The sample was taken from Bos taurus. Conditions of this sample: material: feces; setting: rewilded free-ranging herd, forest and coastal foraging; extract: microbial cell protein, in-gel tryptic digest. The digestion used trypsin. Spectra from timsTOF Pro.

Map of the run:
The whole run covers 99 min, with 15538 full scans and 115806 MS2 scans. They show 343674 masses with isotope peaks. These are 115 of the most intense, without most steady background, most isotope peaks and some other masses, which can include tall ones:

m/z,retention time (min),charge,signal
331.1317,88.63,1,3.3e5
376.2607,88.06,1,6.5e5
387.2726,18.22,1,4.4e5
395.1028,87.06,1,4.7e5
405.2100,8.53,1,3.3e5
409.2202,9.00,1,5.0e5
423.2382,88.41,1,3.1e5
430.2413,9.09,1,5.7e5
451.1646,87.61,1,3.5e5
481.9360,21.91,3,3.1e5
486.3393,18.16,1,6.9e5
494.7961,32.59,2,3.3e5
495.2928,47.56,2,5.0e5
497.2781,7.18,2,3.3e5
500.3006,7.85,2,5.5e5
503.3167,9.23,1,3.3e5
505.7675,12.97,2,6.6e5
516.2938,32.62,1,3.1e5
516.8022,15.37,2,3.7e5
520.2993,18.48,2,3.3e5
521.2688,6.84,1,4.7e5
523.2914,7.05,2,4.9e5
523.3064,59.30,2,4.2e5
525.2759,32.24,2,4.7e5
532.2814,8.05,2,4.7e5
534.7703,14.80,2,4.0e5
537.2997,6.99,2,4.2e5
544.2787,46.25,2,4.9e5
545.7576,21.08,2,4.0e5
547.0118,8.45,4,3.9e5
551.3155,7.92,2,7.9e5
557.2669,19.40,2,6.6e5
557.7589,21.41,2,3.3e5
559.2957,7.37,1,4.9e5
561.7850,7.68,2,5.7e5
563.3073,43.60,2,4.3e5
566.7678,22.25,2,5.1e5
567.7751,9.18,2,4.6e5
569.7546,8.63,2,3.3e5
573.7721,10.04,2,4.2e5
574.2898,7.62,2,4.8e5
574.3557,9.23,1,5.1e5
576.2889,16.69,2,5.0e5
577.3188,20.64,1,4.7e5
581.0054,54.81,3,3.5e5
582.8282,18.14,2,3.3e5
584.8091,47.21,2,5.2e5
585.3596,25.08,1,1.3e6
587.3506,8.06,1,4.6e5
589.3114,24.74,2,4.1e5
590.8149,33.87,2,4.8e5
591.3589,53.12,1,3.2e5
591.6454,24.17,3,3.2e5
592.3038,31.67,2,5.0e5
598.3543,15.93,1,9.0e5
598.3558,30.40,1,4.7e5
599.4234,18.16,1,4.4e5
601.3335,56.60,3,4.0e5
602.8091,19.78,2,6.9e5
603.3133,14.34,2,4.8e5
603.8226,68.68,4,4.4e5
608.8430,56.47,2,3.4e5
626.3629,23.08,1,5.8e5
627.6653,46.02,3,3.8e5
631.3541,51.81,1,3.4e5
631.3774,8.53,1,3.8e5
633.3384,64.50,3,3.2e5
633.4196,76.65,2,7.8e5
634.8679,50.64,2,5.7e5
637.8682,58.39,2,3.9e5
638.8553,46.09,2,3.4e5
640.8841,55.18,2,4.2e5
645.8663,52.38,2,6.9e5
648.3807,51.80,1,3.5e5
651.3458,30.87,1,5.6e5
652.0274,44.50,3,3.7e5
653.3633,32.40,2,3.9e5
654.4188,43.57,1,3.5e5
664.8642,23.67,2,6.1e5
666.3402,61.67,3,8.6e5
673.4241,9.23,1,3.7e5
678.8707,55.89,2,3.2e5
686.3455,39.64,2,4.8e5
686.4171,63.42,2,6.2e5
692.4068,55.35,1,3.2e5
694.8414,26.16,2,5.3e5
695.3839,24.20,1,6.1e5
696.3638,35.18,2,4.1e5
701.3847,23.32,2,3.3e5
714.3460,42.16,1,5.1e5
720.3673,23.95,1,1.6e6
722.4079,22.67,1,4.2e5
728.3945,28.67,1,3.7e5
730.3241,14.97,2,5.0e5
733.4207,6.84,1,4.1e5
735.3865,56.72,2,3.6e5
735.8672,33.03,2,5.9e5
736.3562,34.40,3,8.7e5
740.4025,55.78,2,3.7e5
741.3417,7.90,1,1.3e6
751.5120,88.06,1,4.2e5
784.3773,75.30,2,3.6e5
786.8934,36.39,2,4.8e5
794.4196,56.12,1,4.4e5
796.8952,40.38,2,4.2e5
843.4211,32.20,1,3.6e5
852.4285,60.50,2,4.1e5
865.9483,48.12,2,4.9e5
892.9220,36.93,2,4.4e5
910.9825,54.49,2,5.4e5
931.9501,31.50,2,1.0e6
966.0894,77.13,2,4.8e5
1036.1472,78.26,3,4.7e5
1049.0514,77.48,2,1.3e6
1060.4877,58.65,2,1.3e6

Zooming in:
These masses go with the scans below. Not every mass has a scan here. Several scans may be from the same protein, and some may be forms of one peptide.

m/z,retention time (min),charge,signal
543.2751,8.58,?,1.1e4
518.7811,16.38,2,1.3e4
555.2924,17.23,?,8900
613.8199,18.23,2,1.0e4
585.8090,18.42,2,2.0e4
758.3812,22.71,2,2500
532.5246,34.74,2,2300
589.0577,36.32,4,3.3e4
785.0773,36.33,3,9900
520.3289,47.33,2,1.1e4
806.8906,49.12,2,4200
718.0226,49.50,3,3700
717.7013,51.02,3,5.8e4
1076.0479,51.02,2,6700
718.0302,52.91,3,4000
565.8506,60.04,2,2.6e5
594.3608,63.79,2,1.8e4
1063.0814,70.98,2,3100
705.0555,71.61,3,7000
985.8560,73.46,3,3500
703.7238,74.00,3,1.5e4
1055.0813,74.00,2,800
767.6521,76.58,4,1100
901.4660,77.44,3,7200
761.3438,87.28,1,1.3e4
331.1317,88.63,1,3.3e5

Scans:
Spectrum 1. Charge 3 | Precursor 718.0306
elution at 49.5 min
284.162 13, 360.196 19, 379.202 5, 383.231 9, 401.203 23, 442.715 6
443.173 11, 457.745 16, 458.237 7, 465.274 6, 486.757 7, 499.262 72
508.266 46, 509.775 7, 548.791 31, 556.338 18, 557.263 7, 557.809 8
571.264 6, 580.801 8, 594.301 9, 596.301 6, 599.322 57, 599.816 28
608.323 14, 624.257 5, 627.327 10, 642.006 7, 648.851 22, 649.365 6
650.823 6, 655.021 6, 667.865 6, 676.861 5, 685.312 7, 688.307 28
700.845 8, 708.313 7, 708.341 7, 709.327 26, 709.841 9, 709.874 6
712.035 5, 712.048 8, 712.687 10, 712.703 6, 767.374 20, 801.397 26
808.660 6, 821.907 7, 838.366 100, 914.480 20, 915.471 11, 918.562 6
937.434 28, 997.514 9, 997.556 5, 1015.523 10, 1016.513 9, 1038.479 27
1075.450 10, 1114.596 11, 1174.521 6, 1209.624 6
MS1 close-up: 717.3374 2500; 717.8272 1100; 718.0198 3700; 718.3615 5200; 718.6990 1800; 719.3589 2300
Fragment ions: 379.202 y(3)+ | 401.203 b(3)+ | 457.745 b(8)++ | 499.262 b(9)-H2O++ | 508.266 b(9)++ | 548.791 b(10)-H2O++ | 557.809 b(10)++ | 594.301 y(5)+ | 599.322 b(11)-H2O++ | 599.816 b(11)-NH3++ | 608.323 b(11)++ | 648.851 b(12)-H2O++ | 688.307 b(6)+ | 709.327 y(6)+ | 712.035 precursor-H2O+++ | 801.397 b(7)+ | 838.366 y(7)+ | 914.480 b(8)+ | 937.434 y(8)+ | 997.514 b(9)-H2O+ | 1015.523 b(9)+ | 1038.479 y(9)+ | 1114.596 b(10)+
Peptide call: M(+15.99)RPATDILTVTVEN(+0.98)SQGFR
ID confidence: 0.80
Alternative assignments: MRP(+15.99)ATDILTVTVEN(+0.98)SQGFR (0.10); M(+15.99)RPATDILTVTVENSQ(+0.98)GFR (0.10)
These differ only in where the modification sits.

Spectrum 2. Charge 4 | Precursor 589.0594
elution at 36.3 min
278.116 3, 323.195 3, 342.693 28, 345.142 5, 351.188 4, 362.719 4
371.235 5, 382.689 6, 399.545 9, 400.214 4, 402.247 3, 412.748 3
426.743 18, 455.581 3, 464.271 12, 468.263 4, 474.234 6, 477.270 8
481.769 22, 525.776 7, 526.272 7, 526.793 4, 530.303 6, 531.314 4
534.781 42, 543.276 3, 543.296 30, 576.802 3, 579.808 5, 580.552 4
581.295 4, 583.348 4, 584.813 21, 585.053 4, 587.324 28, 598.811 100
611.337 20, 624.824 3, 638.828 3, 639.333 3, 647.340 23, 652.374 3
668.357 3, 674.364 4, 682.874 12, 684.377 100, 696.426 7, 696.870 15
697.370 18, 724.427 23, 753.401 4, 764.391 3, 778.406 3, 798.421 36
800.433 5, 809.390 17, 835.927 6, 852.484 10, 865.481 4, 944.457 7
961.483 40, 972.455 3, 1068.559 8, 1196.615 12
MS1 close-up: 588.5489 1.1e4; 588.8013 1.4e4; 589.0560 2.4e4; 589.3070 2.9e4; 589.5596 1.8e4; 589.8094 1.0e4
Fragment ions: 323.195 a(3)+ | 342.693 y(6)++ | 345.142 internal QTD | 351.188 b(3)+ | 362.719 b(6)++ | 399.545 b(10)+++ | 402.247 y(3)+ | 426.743 b(7)++ | 464.271 b(4)+ | 468.263 b(8)-H2O++ | 474.234 internal PVYN | 477.270 b(8)++ | 525.776 b(9)-H2O++ | 526.272 b(9)-NH3++ | 530.303 y(4)+ | 534.781 b(9)++ | 583.348 a(5)+ | 587.324 y(5)+ | 598.811 b(10)++ | 611.337 b(5)+ | 638.828 b(11)-NH3++ | 639.333 b(11)-NH3++ 13C | 647.340 b(11)++ | 684.377 y(6)+ | 696.426 a(6)+ | 696.870 b(12)++ | 697.370 b(12)++ 13C | 724.427 b(6)+ | 778.406 b(13)++ | 798.421 y(7)+ | 852.484 b(7)+ | 944.457 y(8)-NH3+ | 961.483 y(8)+ | 1068.559 b(9)+ | 1196.615 b(10)+
Peptide call: RGHLFLQTDQPVYNPGQQVR
ID confidence: 0.99

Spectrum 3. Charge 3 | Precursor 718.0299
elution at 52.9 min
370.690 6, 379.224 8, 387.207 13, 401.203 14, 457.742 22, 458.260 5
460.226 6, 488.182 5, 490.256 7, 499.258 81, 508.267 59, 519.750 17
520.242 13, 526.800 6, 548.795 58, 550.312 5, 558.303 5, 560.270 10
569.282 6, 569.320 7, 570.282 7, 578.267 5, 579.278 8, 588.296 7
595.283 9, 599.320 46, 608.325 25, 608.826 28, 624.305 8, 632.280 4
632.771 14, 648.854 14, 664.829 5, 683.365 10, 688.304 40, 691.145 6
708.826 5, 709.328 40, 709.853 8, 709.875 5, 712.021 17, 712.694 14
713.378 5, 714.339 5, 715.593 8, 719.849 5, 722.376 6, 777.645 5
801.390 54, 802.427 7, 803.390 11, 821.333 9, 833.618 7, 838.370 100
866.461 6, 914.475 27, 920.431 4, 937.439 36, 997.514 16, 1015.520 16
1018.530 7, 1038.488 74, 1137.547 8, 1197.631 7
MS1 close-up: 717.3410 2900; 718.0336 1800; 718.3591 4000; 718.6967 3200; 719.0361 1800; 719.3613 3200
Fragment ions: 401.203 b(3)+ | 457.742 b(8)++ | 499.258 b(9)-H2O++ | 508.267 b(9)++ | 519.750 y(9)++ | 548.795 b(10)-H2O++ | 560.270 y(10)-H2O++ | 569.282 y(10)++ | 595.283 y(5)+ | 599.320 b(11)-H2O++ | 608.325 b(11)++ | 608.826 b(11)++ 13C | 648.854 b(12)-H2O++ | 688.304 b(6)+ | 709.328 y(6)+ | 712.021 precursor-H2O+++ | 713.378 b(13)-H2O++ | 722.376 b(13)++ | 801.390 b(7)+ | 821.333 y(7)-NH3+ | 838.370 y(7)+ | 914.475 b(8)+ | 937.439 y(8)+ | 997.514 b(9)-H2O+ | 1015.520 b(9)+ | 1038.488 y(9)+ | 1137.547 y(10)+ | 1197.631 b(11)-H2O+
Peptide call: M(+15.99)RPATDILTVTVENSQ(+0.98)GFR
ID confidence: 0.85
Alternative assignments: MRP(+15.99)ATDILTVTVENSQ(+0.98)GFR (0.05)
These differ only in where the modification sits.

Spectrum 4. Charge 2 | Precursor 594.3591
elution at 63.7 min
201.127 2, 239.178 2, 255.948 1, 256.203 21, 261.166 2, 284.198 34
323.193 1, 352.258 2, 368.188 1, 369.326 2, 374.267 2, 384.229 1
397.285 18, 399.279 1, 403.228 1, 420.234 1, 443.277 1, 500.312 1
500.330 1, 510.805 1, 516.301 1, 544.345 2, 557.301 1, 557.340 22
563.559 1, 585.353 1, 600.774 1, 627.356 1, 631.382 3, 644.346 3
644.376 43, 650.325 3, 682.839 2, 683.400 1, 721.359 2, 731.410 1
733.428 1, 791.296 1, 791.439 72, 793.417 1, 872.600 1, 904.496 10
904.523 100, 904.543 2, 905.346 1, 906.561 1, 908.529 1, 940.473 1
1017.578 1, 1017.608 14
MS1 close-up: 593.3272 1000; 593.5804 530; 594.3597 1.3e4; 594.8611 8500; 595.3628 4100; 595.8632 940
Fragment ions: 256.203 a(2)+ | 284.198 b(2)+ | 397.285 b(3)+ | 544.345 b(4)+ | 557.340 y(5)+ | 585.353 precursor-H2O++ | 627.356 y(6)-NH3+ | 631.382 b(5)+ | 644.376 y(6)+ | 791.439 y(7)+ | 904.523 y(8)+ | 1017.608 y(9)+
Peptide call: (+57.02)-LLLFSPSVVR
ID confidence: 0.85

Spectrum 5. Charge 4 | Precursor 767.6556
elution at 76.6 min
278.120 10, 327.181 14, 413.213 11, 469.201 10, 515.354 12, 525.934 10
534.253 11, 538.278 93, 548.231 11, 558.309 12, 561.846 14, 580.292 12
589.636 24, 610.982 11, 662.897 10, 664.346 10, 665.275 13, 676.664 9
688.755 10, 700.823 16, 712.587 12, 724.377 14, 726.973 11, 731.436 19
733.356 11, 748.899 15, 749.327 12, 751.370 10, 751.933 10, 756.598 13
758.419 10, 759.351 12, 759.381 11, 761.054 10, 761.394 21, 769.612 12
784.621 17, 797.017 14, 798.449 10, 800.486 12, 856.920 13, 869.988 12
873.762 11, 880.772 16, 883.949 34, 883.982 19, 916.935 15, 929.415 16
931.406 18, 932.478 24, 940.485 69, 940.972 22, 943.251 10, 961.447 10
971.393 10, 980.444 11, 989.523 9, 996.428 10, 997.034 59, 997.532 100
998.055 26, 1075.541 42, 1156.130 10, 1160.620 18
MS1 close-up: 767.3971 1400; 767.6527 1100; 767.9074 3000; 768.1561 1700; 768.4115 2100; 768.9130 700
Fragment ions: none
Peptide call: unassigned

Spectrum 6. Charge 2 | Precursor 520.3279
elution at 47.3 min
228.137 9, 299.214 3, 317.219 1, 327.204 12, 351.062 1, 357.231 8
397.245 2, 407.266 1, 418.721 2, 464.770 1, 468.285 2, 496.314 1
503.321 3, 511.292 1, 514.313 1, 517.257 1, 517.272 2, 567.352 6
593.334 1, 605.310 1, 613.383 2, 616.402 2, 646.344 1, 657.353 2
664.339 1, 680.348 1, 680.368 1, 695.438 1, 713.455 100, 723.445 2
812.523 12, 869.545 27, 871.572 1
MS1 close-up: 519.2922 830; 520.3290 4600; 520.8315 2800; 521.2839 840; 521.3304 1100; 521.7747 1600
Fragment ions: 228.137 b(2)+ | 299.214 a(3)+ | 317.219 y(3)+ | 327.204 b(3)+ | 357.231 y(7)++ | 397.245 internal VPLS | 468.285 internal PLSVA | 503.321 y(5)+ | 567.352 internal PLSVAV | 616.402 y(6)+ | 695.438 y(7)-H2O+ | 713.455 y(7)+ | 723.445 b(7)+ | 812.523 y(8)+ | 869.545 y(9)+
Peptide call: (+57.02)-IGVPLSVAVK
ID confidence: 0.85

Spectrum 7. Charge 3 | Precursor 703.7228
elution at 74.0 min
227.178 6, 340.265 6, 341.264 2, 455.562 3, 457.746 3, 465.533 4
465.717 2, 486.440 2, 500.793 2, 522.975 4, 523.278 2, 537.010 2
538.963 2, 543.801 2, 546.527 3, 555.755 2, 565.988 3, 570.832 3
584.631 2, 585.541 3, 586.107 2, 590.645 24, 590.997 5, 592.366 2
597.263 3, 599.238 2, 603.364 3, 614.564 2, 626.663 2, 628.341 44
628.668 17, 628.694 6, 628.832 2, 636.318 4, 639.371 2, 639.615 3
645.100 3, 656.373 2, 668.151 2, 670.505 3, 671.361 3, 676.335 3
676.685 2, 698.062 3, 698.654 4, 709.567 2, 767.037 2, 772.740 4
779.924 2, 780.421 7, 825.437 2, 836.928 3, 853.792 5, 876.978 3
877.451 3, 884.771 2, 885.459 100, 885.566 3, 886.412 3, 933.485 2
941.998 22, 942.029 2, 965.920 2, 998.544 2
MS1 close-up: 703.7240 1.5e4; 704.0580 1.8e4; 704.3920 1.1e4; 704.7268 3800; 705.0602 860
Fragment ions: 227.178 b(2)+ | 340.265 b(3)+ | 590.645 y(16)+++ | 628.832 y(11)++ | 639.371 b(6)+ | 698.062 precursor-NH3+++ | 779.924 b(14)-H2O++ | 836.928 y(15)++ | 885.459 y(16)++ | 933.485 y(17)-NH3++ | 941.998 y(17)++ | 998.544 y(18)++
Peptide call: LLLPDSLTTWEIHGVSLSK
ID confidence: 0.90

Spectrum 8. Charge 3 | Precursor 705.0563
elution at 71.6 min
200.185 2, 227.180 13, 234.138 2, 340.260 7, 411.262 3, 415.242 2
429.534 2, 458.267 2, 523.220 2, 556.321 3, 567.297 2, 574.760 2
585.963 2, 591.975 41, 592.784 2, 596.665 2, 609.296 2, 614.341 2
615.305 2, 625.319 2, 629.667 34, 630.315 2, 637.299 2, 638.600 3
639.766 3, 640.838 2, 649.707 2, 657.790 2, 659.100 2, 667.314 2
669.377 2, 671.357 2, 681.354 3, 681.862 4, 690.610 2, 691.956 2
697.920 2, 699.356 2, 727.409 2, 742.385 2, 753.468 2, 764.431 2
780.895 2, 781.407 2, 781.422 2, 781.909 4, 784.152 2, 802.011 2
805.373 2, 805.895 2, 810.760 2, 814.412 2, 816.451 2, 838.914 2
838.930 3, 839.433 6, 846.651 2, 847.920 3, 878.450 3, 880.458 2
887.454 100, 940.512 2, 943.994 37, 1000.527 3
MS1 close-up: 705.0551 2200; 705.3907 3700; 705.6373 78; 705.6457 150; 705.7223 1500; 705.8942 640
Fragment ions: 227.180 b(2)+ | 340.260 b(3)+ | 591.975 y(16)+++ | 629.667 y(17)+++ | 681.354 y(12)++ | 681.862 y(12)++ 13C | 727.409 y(7)+ | 781.407 y(14)++ | 781.909 b(14)-H2O++ | 838.930 y(15)++ | 839.433 y(15)++ 13C | 878.450 y(16)-H2O++ | 887.454 y(16)++ | 940.512 b(17)++ | 943.994 y(17)++ | 1000.527 y(18)++
Peptide call: LLLPDSLTTW(+3.99)EIHGVSLSK
ID confidence: 0.35

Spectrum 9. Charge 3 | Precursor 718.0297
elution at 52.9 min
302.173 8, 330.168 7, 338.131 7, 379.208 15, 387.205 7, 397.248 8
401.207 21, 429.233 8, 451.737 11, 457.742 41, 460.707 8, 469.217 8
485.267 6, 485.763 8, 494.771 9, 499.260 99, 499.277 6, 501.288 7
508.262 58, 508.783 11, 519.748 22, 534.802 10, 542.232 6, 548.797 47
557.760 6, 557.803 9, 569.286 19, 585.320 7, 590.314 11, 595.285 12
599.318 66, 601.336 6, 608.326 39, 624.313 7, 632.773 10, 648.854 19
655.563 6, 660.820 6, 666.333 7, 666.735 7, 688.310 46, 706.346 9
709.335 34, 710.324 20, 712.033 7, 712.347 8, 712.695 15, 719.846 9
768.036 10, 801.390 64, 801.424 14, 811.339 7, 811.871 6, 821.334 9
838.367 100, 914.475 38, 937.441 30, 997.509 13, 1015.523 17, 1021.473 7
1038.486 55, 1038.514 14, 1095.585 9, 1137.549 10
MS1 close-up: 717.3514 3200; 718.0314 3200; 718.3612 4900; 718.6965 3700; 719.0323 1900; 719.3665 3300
Same precursor as scan 3 and at about the same time. Shared peaks include that scan's y(5)+, y(6)+, y(7)+, y(8)+, y(9)+, y(9)++, y(10)+ and y(10)++.
Fragment ions: 302.173 internal TVT | 330.168 internal TDI | 379.208 y(3)+ | 401.207 b(7)++ | 429.233 internal VTVE | 457.742 b(8)++ | 460.707 y(8)-NH3++ | 469.217 y(8)++ | 499.260 b(9)-H2O++ | 508.262 b(9)++ | 519.748 y(9)++ | 548.797 b(10)-H2O++ | 557.803 b(10)++ | 569.286 y(10)++ | 595.285 y(5)+ | 599.318 b(11)-H2O++ | 608.326 b(11)++ | 624.313 b(6)-CH4SO+ | 648.854 b(12)-H2O++ | 688.310 b(6)+ | 709.335 y(6)+ | 712.033 precursor-H2O+++ | 712.347 precursor-NH3+++ | 801.390 b(7)+ | 821.334 y(7)-NH3+ | 838.367 y(7)+ | 914.475 b(8)+ | 937.441 y(8)+ | 997.509 b(9)-H2O+ | 1015.523 b(9)+ | 1021.473 y(9)-NH3+ | 1038.486 y(9)+ | 1137.549 y(10)+
Peptide call: M(+15.99)RPATDILTVTVENSQ(+0.98)GFR
ID confidence: 0.90
Alternative assignments: MRP(+15.99)ATDILTVTVENSQ(+0.98)GFR (0.10)
These differ only in where the modification sits.

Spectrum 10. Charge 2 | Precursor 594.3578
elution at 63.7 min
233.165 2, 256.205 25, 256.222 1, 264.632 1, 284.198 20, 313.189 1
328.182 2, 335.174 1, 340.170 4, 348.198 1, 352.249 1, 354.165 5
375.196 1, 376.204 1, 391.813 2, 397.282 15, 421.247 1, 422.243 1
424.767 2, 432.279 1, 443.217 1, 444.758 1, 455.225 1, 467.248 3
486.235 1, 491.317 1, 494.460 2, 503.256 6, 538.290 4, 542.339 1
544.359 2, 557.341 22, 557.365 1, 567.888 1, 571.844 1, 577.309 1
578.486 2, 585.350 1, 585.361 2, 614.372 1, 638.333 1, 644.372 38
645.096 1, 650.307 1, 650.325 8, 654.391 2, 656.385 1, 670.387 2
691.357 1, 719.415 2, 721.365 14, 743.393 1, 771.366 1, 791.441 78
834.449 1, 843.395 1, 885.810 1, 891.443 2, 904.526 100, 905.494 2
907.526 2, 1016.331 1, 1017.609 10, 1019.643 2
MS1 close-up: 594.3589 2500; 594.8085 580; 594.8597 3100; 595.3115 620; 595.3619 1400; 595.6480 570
The same precursor as scan 4 and at about the same time. Recurring here: that scan's b(2)+, b(3)+, y(5)+, y(6)+, y(7)+, y(8)+ and y(9)+.
Fragment ions: 256.205 a(2)+ | 284.198 b(2)+ | 397.282 b(3)+ | 557.341 y(5)+ | 585.361 precursor-H2O++ | 644.372 y(6)+ | 791.441 y(7)+ | 904.526 y(8)+ | 1017.609 y(9)+
Peptide call: (+57.02)-LLLFSPSVVR
ID confidence: 0.80

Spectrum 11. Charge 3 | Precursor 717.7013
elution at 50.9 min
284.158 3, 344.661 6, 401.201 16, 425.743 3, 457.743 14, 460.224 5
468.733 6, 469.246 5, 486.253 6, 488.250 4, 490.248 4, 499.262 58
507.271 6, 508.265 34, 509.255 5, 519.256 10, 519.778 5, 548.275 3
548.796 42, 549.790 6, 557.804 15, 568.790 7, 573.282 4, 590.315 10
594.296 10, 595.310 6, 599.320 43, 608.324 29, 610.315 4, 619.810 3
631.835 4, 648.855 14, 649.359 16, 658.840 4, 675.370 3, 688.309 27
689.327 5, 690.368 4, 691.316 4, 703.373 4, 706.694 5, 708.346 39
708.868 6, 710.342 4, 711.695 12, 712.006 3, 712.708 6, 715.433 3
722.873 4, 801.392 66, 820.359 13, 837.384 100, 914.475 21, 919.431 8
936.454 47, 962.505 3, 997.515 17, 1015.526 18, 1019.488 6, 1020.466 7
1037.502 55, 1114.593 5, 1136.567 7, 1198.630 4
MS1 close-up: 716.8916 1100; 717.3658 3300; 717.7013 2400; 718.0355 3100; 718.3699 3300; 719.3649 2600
Relative to scan 9, this peptide measures about 0.99 Da lighter. The peaks in common include scan 9's b(6)+, b(7)+, b(8)+, b(8)++, b(9)+, b(9)++, b(10)++ and b(11)++. Shifted by that mass, divided by the ion's charge: scan 9's y(5)+ to 594.296, y(6)+ to 708.346, y(7)+ to 837.384, y(8)+ to 936.454, y(8)++ to 468.733.
Fragment ions: 344.661 b(6)++ | 401.201 b(3)+ | 457.743 b(8)++ | 460.224 y(8)-NH3++ | 468.733 y(8)++ | 490.248 y(4)-NH3+ | 499.262 b(9)-H2O++ | 507.271 y(4)+ | 508.265 b(9)++ | 519.256 y(9)++ | 548.796 b(10)-H2O++ | 557.804 b(10)++ | 568.790 y(10)++ | 573.282 b(5)+ | 594.296 y(5)+ | 599.320 b(11)-H2O++ | 608.324 b(11)++ | 610.315 y(11)-H2O++ | 648.855 b(12)-H2O++ | 649.359 b(12)-H2O++ 13C | 688.309 b(6)+ | 691.316 y(6)-NH3+ | 708.346 y(6)+ | 711.695 precursor-H2O+++ | 801.392 b(7)+ | 820.359 y(7)-NH3+ | 837.384 y(7)+ | 914.475 b(8)+ | 919.431 y(8)-NH3+ | 936.454 y(8)+ | 997.515 b(9)-H2O+ | 1015.526 b(9)+ | 1019.488 y(9)-H2O+ | 1020.466 y(9)-NH3+ | 1037.502 y(9)+ | 1114.593 b(10)+ | 1136.567 y(10)+ | 1198.630 b(11)-NH3+
Peptide call: M(+15.99)RPATDILTVTVENSQGFR
ID confidence: 0.99

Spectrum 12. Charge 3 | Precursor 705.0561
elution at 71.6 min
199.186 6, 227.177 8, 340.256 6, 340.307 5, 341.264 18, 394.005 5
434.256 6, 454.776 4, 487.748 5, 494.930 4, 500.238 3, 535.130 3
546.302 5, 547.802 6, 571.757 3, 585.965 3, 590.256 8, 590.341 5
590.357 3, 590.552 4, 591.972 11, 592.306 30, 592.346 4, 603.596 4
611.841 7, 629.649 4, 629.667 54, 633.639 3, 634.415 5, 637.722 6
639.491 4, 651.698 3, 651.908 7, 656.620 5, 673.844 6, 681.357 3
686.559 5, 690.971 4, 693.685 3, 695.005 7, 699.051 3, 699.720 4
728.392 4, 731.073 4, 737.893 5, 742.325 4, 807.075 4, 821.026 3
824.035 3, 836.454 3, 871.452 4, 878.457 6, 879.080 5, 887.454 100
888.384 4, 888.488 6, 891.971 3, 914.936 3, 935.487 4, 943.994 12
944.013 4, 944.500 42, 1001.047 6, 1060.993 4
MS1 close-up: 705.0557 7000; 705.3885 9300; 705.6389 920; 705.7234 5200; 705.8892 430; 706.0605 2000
Fragment ions: 227.177 b(2)+ | 340.256 b(3)+ | 434.256 y(4)+ | 590.357 y(6)+ | 591.972 y(16)+++ | 629.667 y(17)+++ | 681.357 y(12)++ | 699.051 precursor-H2O+++ | 737.893 y(13)++ | 878.457 y(16)-H2O++ | 887.454 y(16)++ | 935.487 y(17)-NH3++ | 943.994 y(17)++
Peptide call: LLLPDSLTTW(+3.99)EIHGVSLSK
ID confidence: 0.35

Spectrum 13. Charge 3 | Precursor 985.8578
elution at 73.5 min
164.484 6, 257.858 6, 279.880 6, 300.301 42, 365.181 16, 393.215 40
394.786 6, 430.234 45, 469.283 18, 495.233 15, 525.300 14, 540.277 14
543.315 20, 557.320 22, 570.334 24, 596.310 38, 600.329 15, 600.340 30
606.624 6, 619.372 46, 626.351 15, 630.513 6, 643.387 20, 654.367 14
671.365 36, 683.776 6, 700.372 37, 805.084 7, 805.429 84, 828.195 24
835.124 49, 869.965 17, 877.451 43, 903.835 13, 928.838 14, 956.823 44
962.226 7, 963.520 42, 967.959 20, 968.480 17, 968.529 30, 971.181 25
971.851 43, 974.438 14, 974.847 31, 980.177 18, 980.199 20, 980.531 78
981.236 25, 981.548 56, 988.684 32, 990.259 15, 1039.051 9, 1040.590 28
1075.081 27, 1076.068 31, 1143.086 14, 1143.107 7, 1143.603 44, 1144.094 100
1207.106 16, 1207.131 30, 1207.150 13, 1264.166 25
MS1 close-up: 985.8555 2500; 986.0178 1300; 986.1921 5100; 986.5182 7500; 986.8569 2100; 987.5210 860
Fragment ions: 393.215 y(6)++ | 430.234 b(5)+ | 525.300 b(6)-H2O+ | 543.315 b(6)+ | 600.329 y(10)++ | 600.340 b(7)+ | 626.351 b(14)++ | 671.365 b(8)+ | 700.372 y(12)++ | 869.965 b(19)-H2O++ | 968.480 y(8)-NH3+ | 980.177 precursor-NH3+++ | 1039.051 y(19)++ | 1143.107 y(21)++ | 1207.131 y(23)++
Peptide call: ATSGLLGAHASAITAYALSLTEAPEDLRR
ID confidence: 0.90

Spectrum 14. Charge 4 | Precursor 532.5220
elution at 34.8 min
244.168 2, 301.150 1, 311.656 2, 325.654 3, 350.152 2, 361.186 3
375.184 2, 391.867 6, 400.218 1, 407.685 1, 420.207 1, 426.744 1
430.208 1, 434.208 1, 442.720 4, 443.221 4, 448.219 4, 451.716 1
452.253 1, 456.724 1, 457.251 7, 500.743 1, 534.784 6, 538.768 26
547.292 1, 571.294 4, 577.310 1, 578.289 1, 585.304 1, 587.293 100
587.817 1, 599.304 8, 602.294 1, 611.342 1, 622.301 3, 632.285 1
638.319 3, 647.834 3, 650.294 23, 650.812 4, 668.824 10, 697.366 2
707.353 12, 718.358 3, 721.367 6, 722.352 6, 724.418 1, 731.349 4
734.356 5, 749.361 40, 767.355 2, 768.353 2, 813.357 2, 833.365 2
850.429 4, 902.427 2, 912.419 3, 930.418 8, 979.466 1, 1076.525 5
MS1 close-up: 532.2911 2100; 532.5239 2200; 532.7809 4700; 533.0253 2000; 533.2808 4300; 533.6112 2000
Fragment ions: 426.744 b(7)++ | 457.251 y(4)+ | 534.784 b(9)++ | 571.294 y(5)+ | 599.304 b(10)++ | 611.342 b(5)+ | 647.834 b(11)++ | 697.366 b(12)++ | 724.418 b(6)+ | 734.356 y(6)+
Peptide call: RGHLFLQTDQ(+0.98)PVYNPGQR
ID confidence: 0.90

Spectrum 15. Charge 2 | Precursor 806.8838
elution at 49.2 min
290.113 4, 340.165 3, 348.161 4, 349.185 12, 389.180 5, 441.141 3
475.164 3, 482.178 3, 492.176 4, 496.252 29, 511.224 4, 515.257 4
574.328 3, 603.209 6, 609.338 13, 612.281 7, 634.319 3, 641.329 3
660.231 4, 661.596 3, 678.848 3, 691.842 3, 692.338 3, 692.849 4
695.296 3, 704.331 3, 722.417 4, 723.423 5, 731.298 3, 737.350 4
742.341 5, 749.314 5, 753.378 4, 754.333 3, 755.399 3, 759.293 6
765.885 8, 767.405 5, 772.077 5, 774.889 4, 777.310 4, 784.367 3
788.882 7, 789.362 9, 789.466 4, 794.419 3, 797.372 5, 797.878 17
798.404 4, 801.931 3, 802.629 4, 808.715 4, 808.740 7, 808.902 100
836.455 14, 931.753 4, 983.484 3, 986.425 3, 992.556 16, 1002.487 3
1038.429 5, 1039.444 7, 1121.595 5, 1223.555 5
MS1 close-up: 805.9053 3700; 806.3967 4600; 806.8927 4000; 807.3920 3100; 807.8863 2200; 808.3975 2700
Fragment ions: 349.185 y(3)+ | 492.176 b(4)+ | 496.252 y(4)+ | 603.209 b(5)-H2O+ | 609.338 y(5)+ | 660.231 b(6)-H2O+ | 692.338 y(12)++ | 722.417 y(6)+ | 749.314 a(7)+ | 759.293 b(7)-H2O+ | 774.889 precursor-CH4SO++ | 777.310 b(7)+ | 797.878 precursor-H2O++ | 836.455 y(7)+ | 986.425 b(9)-H2O+ | 992.556 y(9)+ | 1121.595 y(10)+
Peptide call: QTDM(+15.99)Q(+0.98)GVNLLFSSR
ID confidence: 0.85
Alternative assignments: Q(+0.98)TDM(+15.99)QGVNLLFSSR (0.10)
These differ only in where the modification sits.

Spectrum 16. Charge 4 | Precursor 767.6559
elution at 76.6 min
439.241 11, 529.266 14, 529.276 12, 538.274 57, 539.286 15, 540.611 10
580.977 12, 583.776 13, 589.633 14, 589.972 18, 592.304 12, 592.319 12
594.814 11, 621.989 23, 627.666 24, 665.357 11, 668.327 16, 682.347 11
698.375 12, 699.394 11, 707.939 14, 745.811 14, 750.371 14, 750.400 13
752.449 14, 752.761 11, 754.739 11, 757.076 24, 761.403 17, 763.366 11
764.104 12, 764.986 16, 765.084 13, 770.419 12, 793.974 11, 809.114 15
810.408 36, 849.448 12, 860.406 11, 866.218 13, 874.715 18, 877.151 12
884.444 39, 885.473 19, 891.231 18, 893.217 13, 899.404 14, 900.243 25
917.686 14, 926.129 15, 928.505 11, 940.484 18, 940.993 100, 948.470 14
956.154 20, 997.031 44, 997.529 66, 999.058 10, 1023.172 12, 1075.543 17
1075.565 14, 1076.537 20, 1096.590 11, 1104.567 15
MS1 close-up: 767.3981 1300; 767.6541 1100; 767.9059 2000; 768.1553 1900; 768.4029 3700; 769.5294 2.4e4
Fragment ions: none
Peptide call: no confident match

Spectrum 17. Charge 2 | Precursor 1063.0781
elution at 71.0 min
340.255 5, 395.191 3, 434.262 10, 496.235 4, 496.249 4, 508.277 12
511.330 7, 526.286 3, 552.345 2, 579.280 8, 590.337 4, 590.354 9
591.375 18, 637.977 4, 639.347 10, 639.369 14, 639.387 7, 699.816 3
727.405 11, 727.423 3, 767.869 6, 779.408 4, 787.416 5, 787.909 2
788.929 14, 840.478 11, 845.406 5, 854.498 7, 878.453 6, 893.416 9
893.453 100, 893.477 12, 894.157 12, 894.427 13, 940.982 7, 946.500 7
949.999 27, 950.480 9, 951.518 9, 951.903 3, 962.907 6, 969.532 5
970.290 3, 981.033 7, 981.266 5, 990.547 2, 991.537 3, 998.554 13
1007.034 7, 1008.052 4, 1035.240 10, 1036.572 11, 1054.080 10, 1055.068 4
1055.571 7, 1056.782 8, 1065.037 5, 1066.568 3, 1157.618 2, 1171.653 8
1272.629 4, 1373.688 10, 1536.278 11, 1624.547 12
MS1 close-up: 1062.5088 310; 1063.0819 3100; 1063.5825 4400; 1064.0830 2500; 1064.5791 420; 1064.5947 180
Relative to scan 7, this peptide measures about 16.00 Da heavier. Shared peaks include that scan's b(6)+. Shifted by that mass, divided by the ion's charge: that scan's y(16)++ to 893.453, y(17)++ to 949.999.
Fragment ions: 340.255 b(3)+ | 434.262 y(4)+ | 552.345 b(5)+ | 590.354 y(6)+ | 639.369 b(6)+ | 727.405 y(7)+ | 787.416 y(14)++ | 787.909 b(14)-H2O++ | 840.478 y(8)+ | 893.453 y(16)++ | 940.982 y(17)-H2O++ | 946.500 b(17)++ | 949.999 y(17)++ | 951.518 y(9)-H2O+ | 969.532 y(9)+ | 981.033 b(18)-H2O++ | 1054.080 precursor-H2O++ | 1373.688 y(12)+
Peptide call: LLLPDSLTTW(+15.99)EIHGVSLSK
ID confidence: 0.70

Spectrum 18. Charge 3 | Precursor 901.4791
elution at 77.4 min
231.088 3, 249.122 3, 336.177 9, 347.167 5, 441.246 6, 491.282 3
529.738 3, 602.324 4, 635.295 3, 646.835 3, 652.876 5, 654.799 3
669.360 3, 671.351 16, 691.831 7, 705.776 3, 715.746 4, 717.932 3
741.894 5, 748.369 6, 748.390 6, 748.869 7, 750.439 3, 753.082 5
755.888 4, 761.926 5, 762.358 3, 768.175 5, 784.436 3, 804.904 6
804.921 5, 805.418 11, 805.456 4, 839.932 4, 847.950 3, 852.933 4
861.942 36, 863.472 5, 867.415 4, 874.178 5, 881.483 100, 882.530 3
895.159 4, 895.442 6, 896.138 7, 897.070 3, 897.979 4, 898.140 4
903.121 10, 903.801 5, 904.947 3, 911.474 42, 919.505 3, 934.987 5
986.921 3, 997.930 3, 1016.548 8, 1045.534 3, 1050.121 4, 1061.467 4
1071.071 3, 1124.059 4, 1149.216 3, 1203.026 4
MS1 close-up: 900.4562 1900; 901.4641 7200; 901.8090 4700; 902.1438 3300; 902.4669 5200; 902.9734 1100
Fragment ions: 336.177 y(6)++ | 441.246 y(8)++ | 635.295 b(11)++ | 671.351 y(6)+ | 691.831 b(12)++ | 748.369 b(13)++ | 748.869 b(13)++ 13C | 784.436 y(7)+ | 804.921 b(14)++ | 852.933 b(15)-H2O++ | 861.942 b(15)++ | 881.483 y(8)+ | 911.474 b(16)++ | 1016.548 b(18)++ | 1071.071 y(19)++
Peptide call: VDFSLSSDRDFILLNVPIPQAQ(+0.98)AR
ID confidence: 0.50
Alternative assignments: VDFSLSSDRDFILLNVPIPQ(+0.98)AQAR (0.40)
These differ only in where the modification sits.

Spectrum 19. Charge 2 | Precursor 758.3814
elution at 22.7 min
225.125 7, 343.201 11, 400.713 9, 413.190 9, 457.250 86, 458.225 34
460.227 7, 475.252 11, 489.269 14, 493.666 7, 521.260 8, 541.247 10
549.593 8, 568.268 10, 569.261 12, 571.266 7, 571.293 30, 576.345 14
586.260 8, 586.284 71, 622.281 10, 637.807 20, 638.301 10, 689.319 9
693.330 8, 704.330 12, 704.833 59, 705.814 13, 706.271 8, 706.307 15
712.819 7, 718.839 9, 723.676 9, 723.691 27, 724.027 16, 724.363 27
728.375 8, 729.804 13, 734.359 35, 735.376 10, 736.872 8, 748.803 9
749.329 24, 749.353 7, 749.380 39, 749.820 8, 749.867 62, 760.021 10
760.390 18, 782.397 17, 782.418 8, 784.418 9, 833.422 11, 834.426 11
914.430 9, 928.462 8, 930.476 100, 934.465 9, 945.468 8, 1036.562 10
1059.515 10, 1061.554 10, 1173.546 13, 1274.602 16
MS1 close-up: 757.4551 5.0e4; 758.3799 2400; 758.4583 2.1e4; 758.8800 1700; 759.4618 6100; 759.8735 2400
Relative to scan 14, the neutral mass is about 611.31 Da lighter. Shared peaks include scan 14's y(4)+, y(5)+ and y(6)+.
Fragment ions: 225.125 b(2)-NH3+ | 343.201 b(3)+ | 457.250 y(4)+ | 458.225 b(4)+ | 521.260 y(9)-NH3++ | 568.268 b(5)-H2O+ | 569.261 b(5)-NH3+ | 571.293 y(5)+ | 586.284 b(5)+ | 637.807 y(11)++ | 693.330 y(12)-NH3++ | 734.359 y(6)+ | 749.380 precursor-H2O++ | 749.867 precursor-NH3++ | 782.397 b(7)+ | 833.422 y(7)+ | 834.426 y(7)+ 13C | 930.476 y(8)+ | 945.468 b(8)+ | 1059.515 b(9)+ | 1173.546 y(10)+ | 1274.602 y(11)+
Peptide call: LQTDQPVYNPGQR
ID confidence: 0.99

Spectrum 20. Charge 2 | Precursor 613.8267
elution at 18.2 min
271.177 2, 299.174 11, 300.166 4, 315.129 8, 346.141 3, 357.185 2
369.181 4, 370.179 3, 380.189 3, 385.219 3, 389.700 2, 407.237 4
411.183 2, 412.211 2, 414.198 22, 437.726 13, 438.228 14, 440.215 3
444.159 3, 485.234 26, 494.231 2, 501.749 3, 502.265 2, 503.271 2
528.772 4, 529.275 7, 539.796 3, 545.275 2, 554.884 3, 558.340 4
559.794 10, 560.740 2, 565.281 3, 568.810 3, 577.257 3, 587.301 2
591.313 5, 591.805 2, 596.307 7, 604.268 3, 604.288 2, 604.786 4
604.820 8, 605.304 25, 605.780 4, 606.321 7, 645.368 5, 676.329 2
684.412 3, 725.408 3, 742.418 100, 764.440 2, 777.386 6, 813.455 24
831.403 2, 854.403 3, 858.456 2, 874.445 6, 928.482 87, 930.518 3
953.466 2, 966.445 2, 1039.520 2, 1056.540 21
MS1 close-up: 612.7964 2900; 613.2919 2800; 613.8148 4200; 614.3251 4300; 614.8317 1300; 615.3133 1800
Fragment ions: 271.177 a(2)+ | 299.174 b(2)+ | 315.129 internal QDA | 407.237 y(8)++ | 414.198 b(3)+ | 485.234 b(4)+ | 528.772 y(10)++ | 558.340 y(5)+ | 604.820 precursor-H2O++ | 645.368 y(6)+ | 742.418 y(7)+ | 813.455 y(8)+ | 854.403 b(8)+ | 928.482 y(9)+ | 953.466 b(9)+ | 1039.520 y(10)-NH3+ | 1056.540 y(10)+
Peptide call: (+57.02)-LQDAPSGQVVR
ID confidence: 0.85

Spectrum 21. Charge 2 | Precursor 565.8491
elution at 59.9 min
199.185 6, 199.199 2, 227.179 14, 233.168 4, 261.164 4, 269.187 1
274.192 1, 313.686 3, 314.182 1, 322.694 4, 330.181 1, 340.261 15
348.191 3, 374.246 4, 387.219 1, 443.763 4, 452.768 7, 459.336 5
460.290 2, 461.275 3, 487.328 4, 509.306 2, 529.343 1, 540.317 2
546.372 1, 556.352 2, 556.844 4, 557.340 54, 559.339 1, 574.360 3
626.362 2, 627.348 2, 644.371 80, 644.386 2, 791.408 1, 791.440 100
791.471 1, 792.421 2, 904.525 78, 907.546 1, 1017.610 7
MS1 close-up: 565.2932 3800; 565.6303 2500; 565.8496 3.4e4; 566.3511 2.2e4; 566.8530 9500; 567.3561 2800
Against scan 4, the neutral mass is about 57.02 Da lighter. Shared peaks include that scan's y(5)+, y(6)+, y(7)+, y(8)+ and y(9)+. Moved by the same mass: scan 4's b(2)+ to 227.179, b(3)+ to 340.261, b(4)+ to 487.328, b(5)+ to 574.360.
Fragment ions: 227.179 b(2)+ | 274.192 y(2)+ | 313.686 y(6)-H2O++ | 314.182 y(6)-NH3++ | 322.694 y(6)++ | 330.181 internal LFS-H2O | 340.261 b(3)+ | 348.191 internal LFS | 374.246 internal LLF | 387.219 y(7)-H2O++ | 443.763 y(8)-H2O++ | 452.768 y(8)++ | 459.336 a(4)+ | 460.290 y(4)+ | 461.275 internal LLFS | 487.328 b(4)+ | 509.306 y(9)++ | 540.317 y(5)-NH3+ | 556.352 b(5)-H2O+ | 556.844 precursor-H2O++ | 557.340 y(5)+ | 574.360 b(5)+ | 626.362 y(6)-H2O+ | 627.348 y(6)-NH3+ | 644.371 y(6)+ | 791.440 y(7)+ | 904.525 y(8)+ | 1017.610 y(9)+
Peptide call: LLLFSPSVVR
ID confidence: 0.99

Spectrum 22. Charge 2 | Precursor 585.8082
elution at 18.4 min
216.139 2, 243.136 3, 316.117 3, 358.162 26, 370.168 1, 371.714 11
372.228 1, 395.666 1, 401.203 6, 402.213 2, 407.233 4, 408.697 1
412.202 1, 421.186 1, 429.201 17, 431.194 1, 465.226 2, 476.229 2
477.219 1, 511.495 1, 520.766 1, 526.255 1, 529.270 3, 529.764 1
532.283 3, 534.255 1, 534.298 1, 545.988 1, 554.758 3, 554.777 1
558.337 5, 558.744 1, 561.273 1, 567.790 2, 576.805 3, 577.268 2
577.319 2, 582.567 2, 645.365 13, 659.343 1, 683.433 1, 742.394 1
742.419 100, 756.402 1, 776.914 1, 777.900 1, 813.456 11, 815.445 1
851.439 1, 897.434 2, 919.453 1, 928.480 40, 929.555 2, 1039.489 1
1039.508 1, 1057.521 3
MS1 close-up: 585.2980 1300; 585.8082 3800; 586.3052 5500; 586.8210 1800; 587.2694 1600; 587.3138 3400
Compared with scan 20, this peptide measures about 56.04 Da lighter. Shared peaks include scan 20's y(5)+, y(6)+, y(7)+, y(8)+, y(8)++ and y(9)+. Shifted by that mass: that scan's b(2)+ to 243.136, b(3)+ to 358.162, b(4)+ to 429.201, b(9)+ to 897.434.
Fragment ions: 243.136 b(2)+ | 316.117 internal Q(+0.98)DA | 358.162 b(3)+ | 371.714 y(7)++ | 401.203 a(4)+ | 407.233 y(8)++ | 429.201 b(4)+ | 526.255 b(5)+ | 529.270 y(10)++ | 558.337 y(5)+ | 576.805 precursor-H2O++ | 645.365 y(6)+ | 742.419 y(7)+ | 813.456 y(8)+ | 897.434 b(9)+ | 928.480 y(9)+ | 1039.508 y(10)-H2O+ | 1057.521 y(10)+
Peptide call: LQ(+0.98)DAPSGQVVR
ID confidence: 0.99

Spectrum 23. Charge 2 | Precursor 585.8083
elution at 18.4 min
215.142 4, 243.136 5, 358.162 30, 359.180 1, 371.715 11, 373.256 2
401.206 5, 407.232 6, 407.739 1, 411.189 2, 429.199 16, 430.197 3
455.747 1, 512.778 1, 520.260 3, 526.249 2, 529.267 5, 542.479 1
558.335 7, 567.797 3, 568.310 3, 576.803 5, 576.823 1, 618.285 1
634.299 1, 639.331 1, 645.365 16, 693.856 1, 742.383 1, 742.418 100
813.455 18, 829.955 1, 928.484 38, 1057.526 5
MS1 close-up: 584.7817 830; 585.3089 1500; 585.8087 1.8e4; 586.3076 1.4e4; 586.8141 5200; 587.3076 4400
Same precursor as scan 22 and at about the same time. Shared peaks include that scan's y(6)+, y(7)+, y(7)++, y(8)+, y(8)++, y(9)+, y(10)+ and y(10)++.
Fragment ions: 215.142 a(2)+ | 243.136 b(2)+ | 358.162 b(3)+ | 371.715 y(7)++ | 373.256 y(3)+ | 401.206 a(4)+ | 407.232 y(8)++ | 411.189 b(4)-H2O+ | 429.199 b(4)+ | 455.747 y(9)-H2O++ | 520.260 y(10)-H2O++ | 526.249 b(5)+ | 529.267 y(10)++ | 558.335 y(5)+ | 568.310 internal PSGQVV | 576.803 precursor-H2O++ | 645.365 y(6)+ | 742.418 y(7)+ | 813.455 y(8)+ | 928.484 y(9)+ | 1057.526 y(10)+
Peptide call: LQ(+0.98)DAPSGQVVR
ID confidence: 0.99

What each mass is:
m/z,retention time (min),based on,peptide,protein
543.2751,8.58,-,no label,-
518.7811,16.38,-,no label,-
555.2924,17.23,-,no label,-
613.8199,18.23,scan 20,(+57.02)-LQDAPSGQVVR,C4
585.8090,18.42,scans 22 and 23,LQ(+0.98)DAPSGQVVR,C4
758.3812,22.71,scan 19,LQTDQPVYNPGQR,C4
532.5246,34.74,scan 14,RGHLFLQTDQ(+0.98)PVYNPGQR,C4
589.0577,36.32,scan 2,RGHLFLQTDQPVYNPGQQVR,a variant or close relative of C4
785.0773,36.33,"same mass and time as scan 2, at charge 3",RGHLFLQTDQPVYNPGQQVR,a variant or close relative of C4
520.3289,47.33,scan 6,(+57.02)-IGVPLSVAVK,C4
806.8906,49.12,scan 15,QTDM(+15.99)Q(+0.98)GVNLLFSSR (site uncertain),C4
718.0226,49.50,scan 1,M(+15.99)RPATDILTVTVEN(+0.98)SQGFR (site uncertain),C4
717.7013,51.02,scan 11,M(+15.99)RPATDILTVTVENSQGFR,C4
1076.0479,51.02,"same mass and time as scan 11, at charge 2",M(+15.99)RPATDILTVTVENSQGFR,C4
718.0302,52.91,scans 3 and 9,M(+15.99)RPATDILTVTVENSQ(+0.98)GFR (site uncertain),C4
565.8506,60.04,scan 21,LLLFSPSVVR,C4
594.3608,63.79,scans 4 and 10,(+57.02)-LLLFSPSVVR,C4
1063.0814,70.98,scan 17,LLLPDSLTTW(+15.99)EIHGVSLSK (uncertain),"a variant or close relative of C4, if the peptide is right"
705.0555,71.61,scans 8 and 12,LLLPDSLTTW(+3.99)EIHGVSLSK (only a guess),"a variant or close relative of C4, if the peptide is right"
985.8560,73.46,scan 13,ATSGLLGAHASAITAYALSLTEAPEDLRR,a variant or close relative of C4
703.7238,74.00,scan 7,LLLPDSLTTWEIHGVSLSK,a variant or close relative of C4
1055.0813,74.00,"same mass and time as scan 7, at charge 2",LLLPDSLTTWEIHGVSLSK,a variant or close relative of C4
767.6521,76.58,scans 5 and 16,no label,-
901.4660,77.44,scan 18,VDFSLSSDRDFILLNVPIPQAQ(+0.98)AR (site uncertain),C4
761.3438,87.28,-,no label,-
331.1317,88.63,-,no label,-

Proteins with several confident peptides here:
- Scans 1, 2, 3, 4, 6, 7, 9, 11, 13, 14, 15, 18, 19, 20, 21, 22 and 23: 11 peptides of Complement C4 (C4, P01030) or of its close relatives. Scans 8, 10, 12 and 17 may belong here too.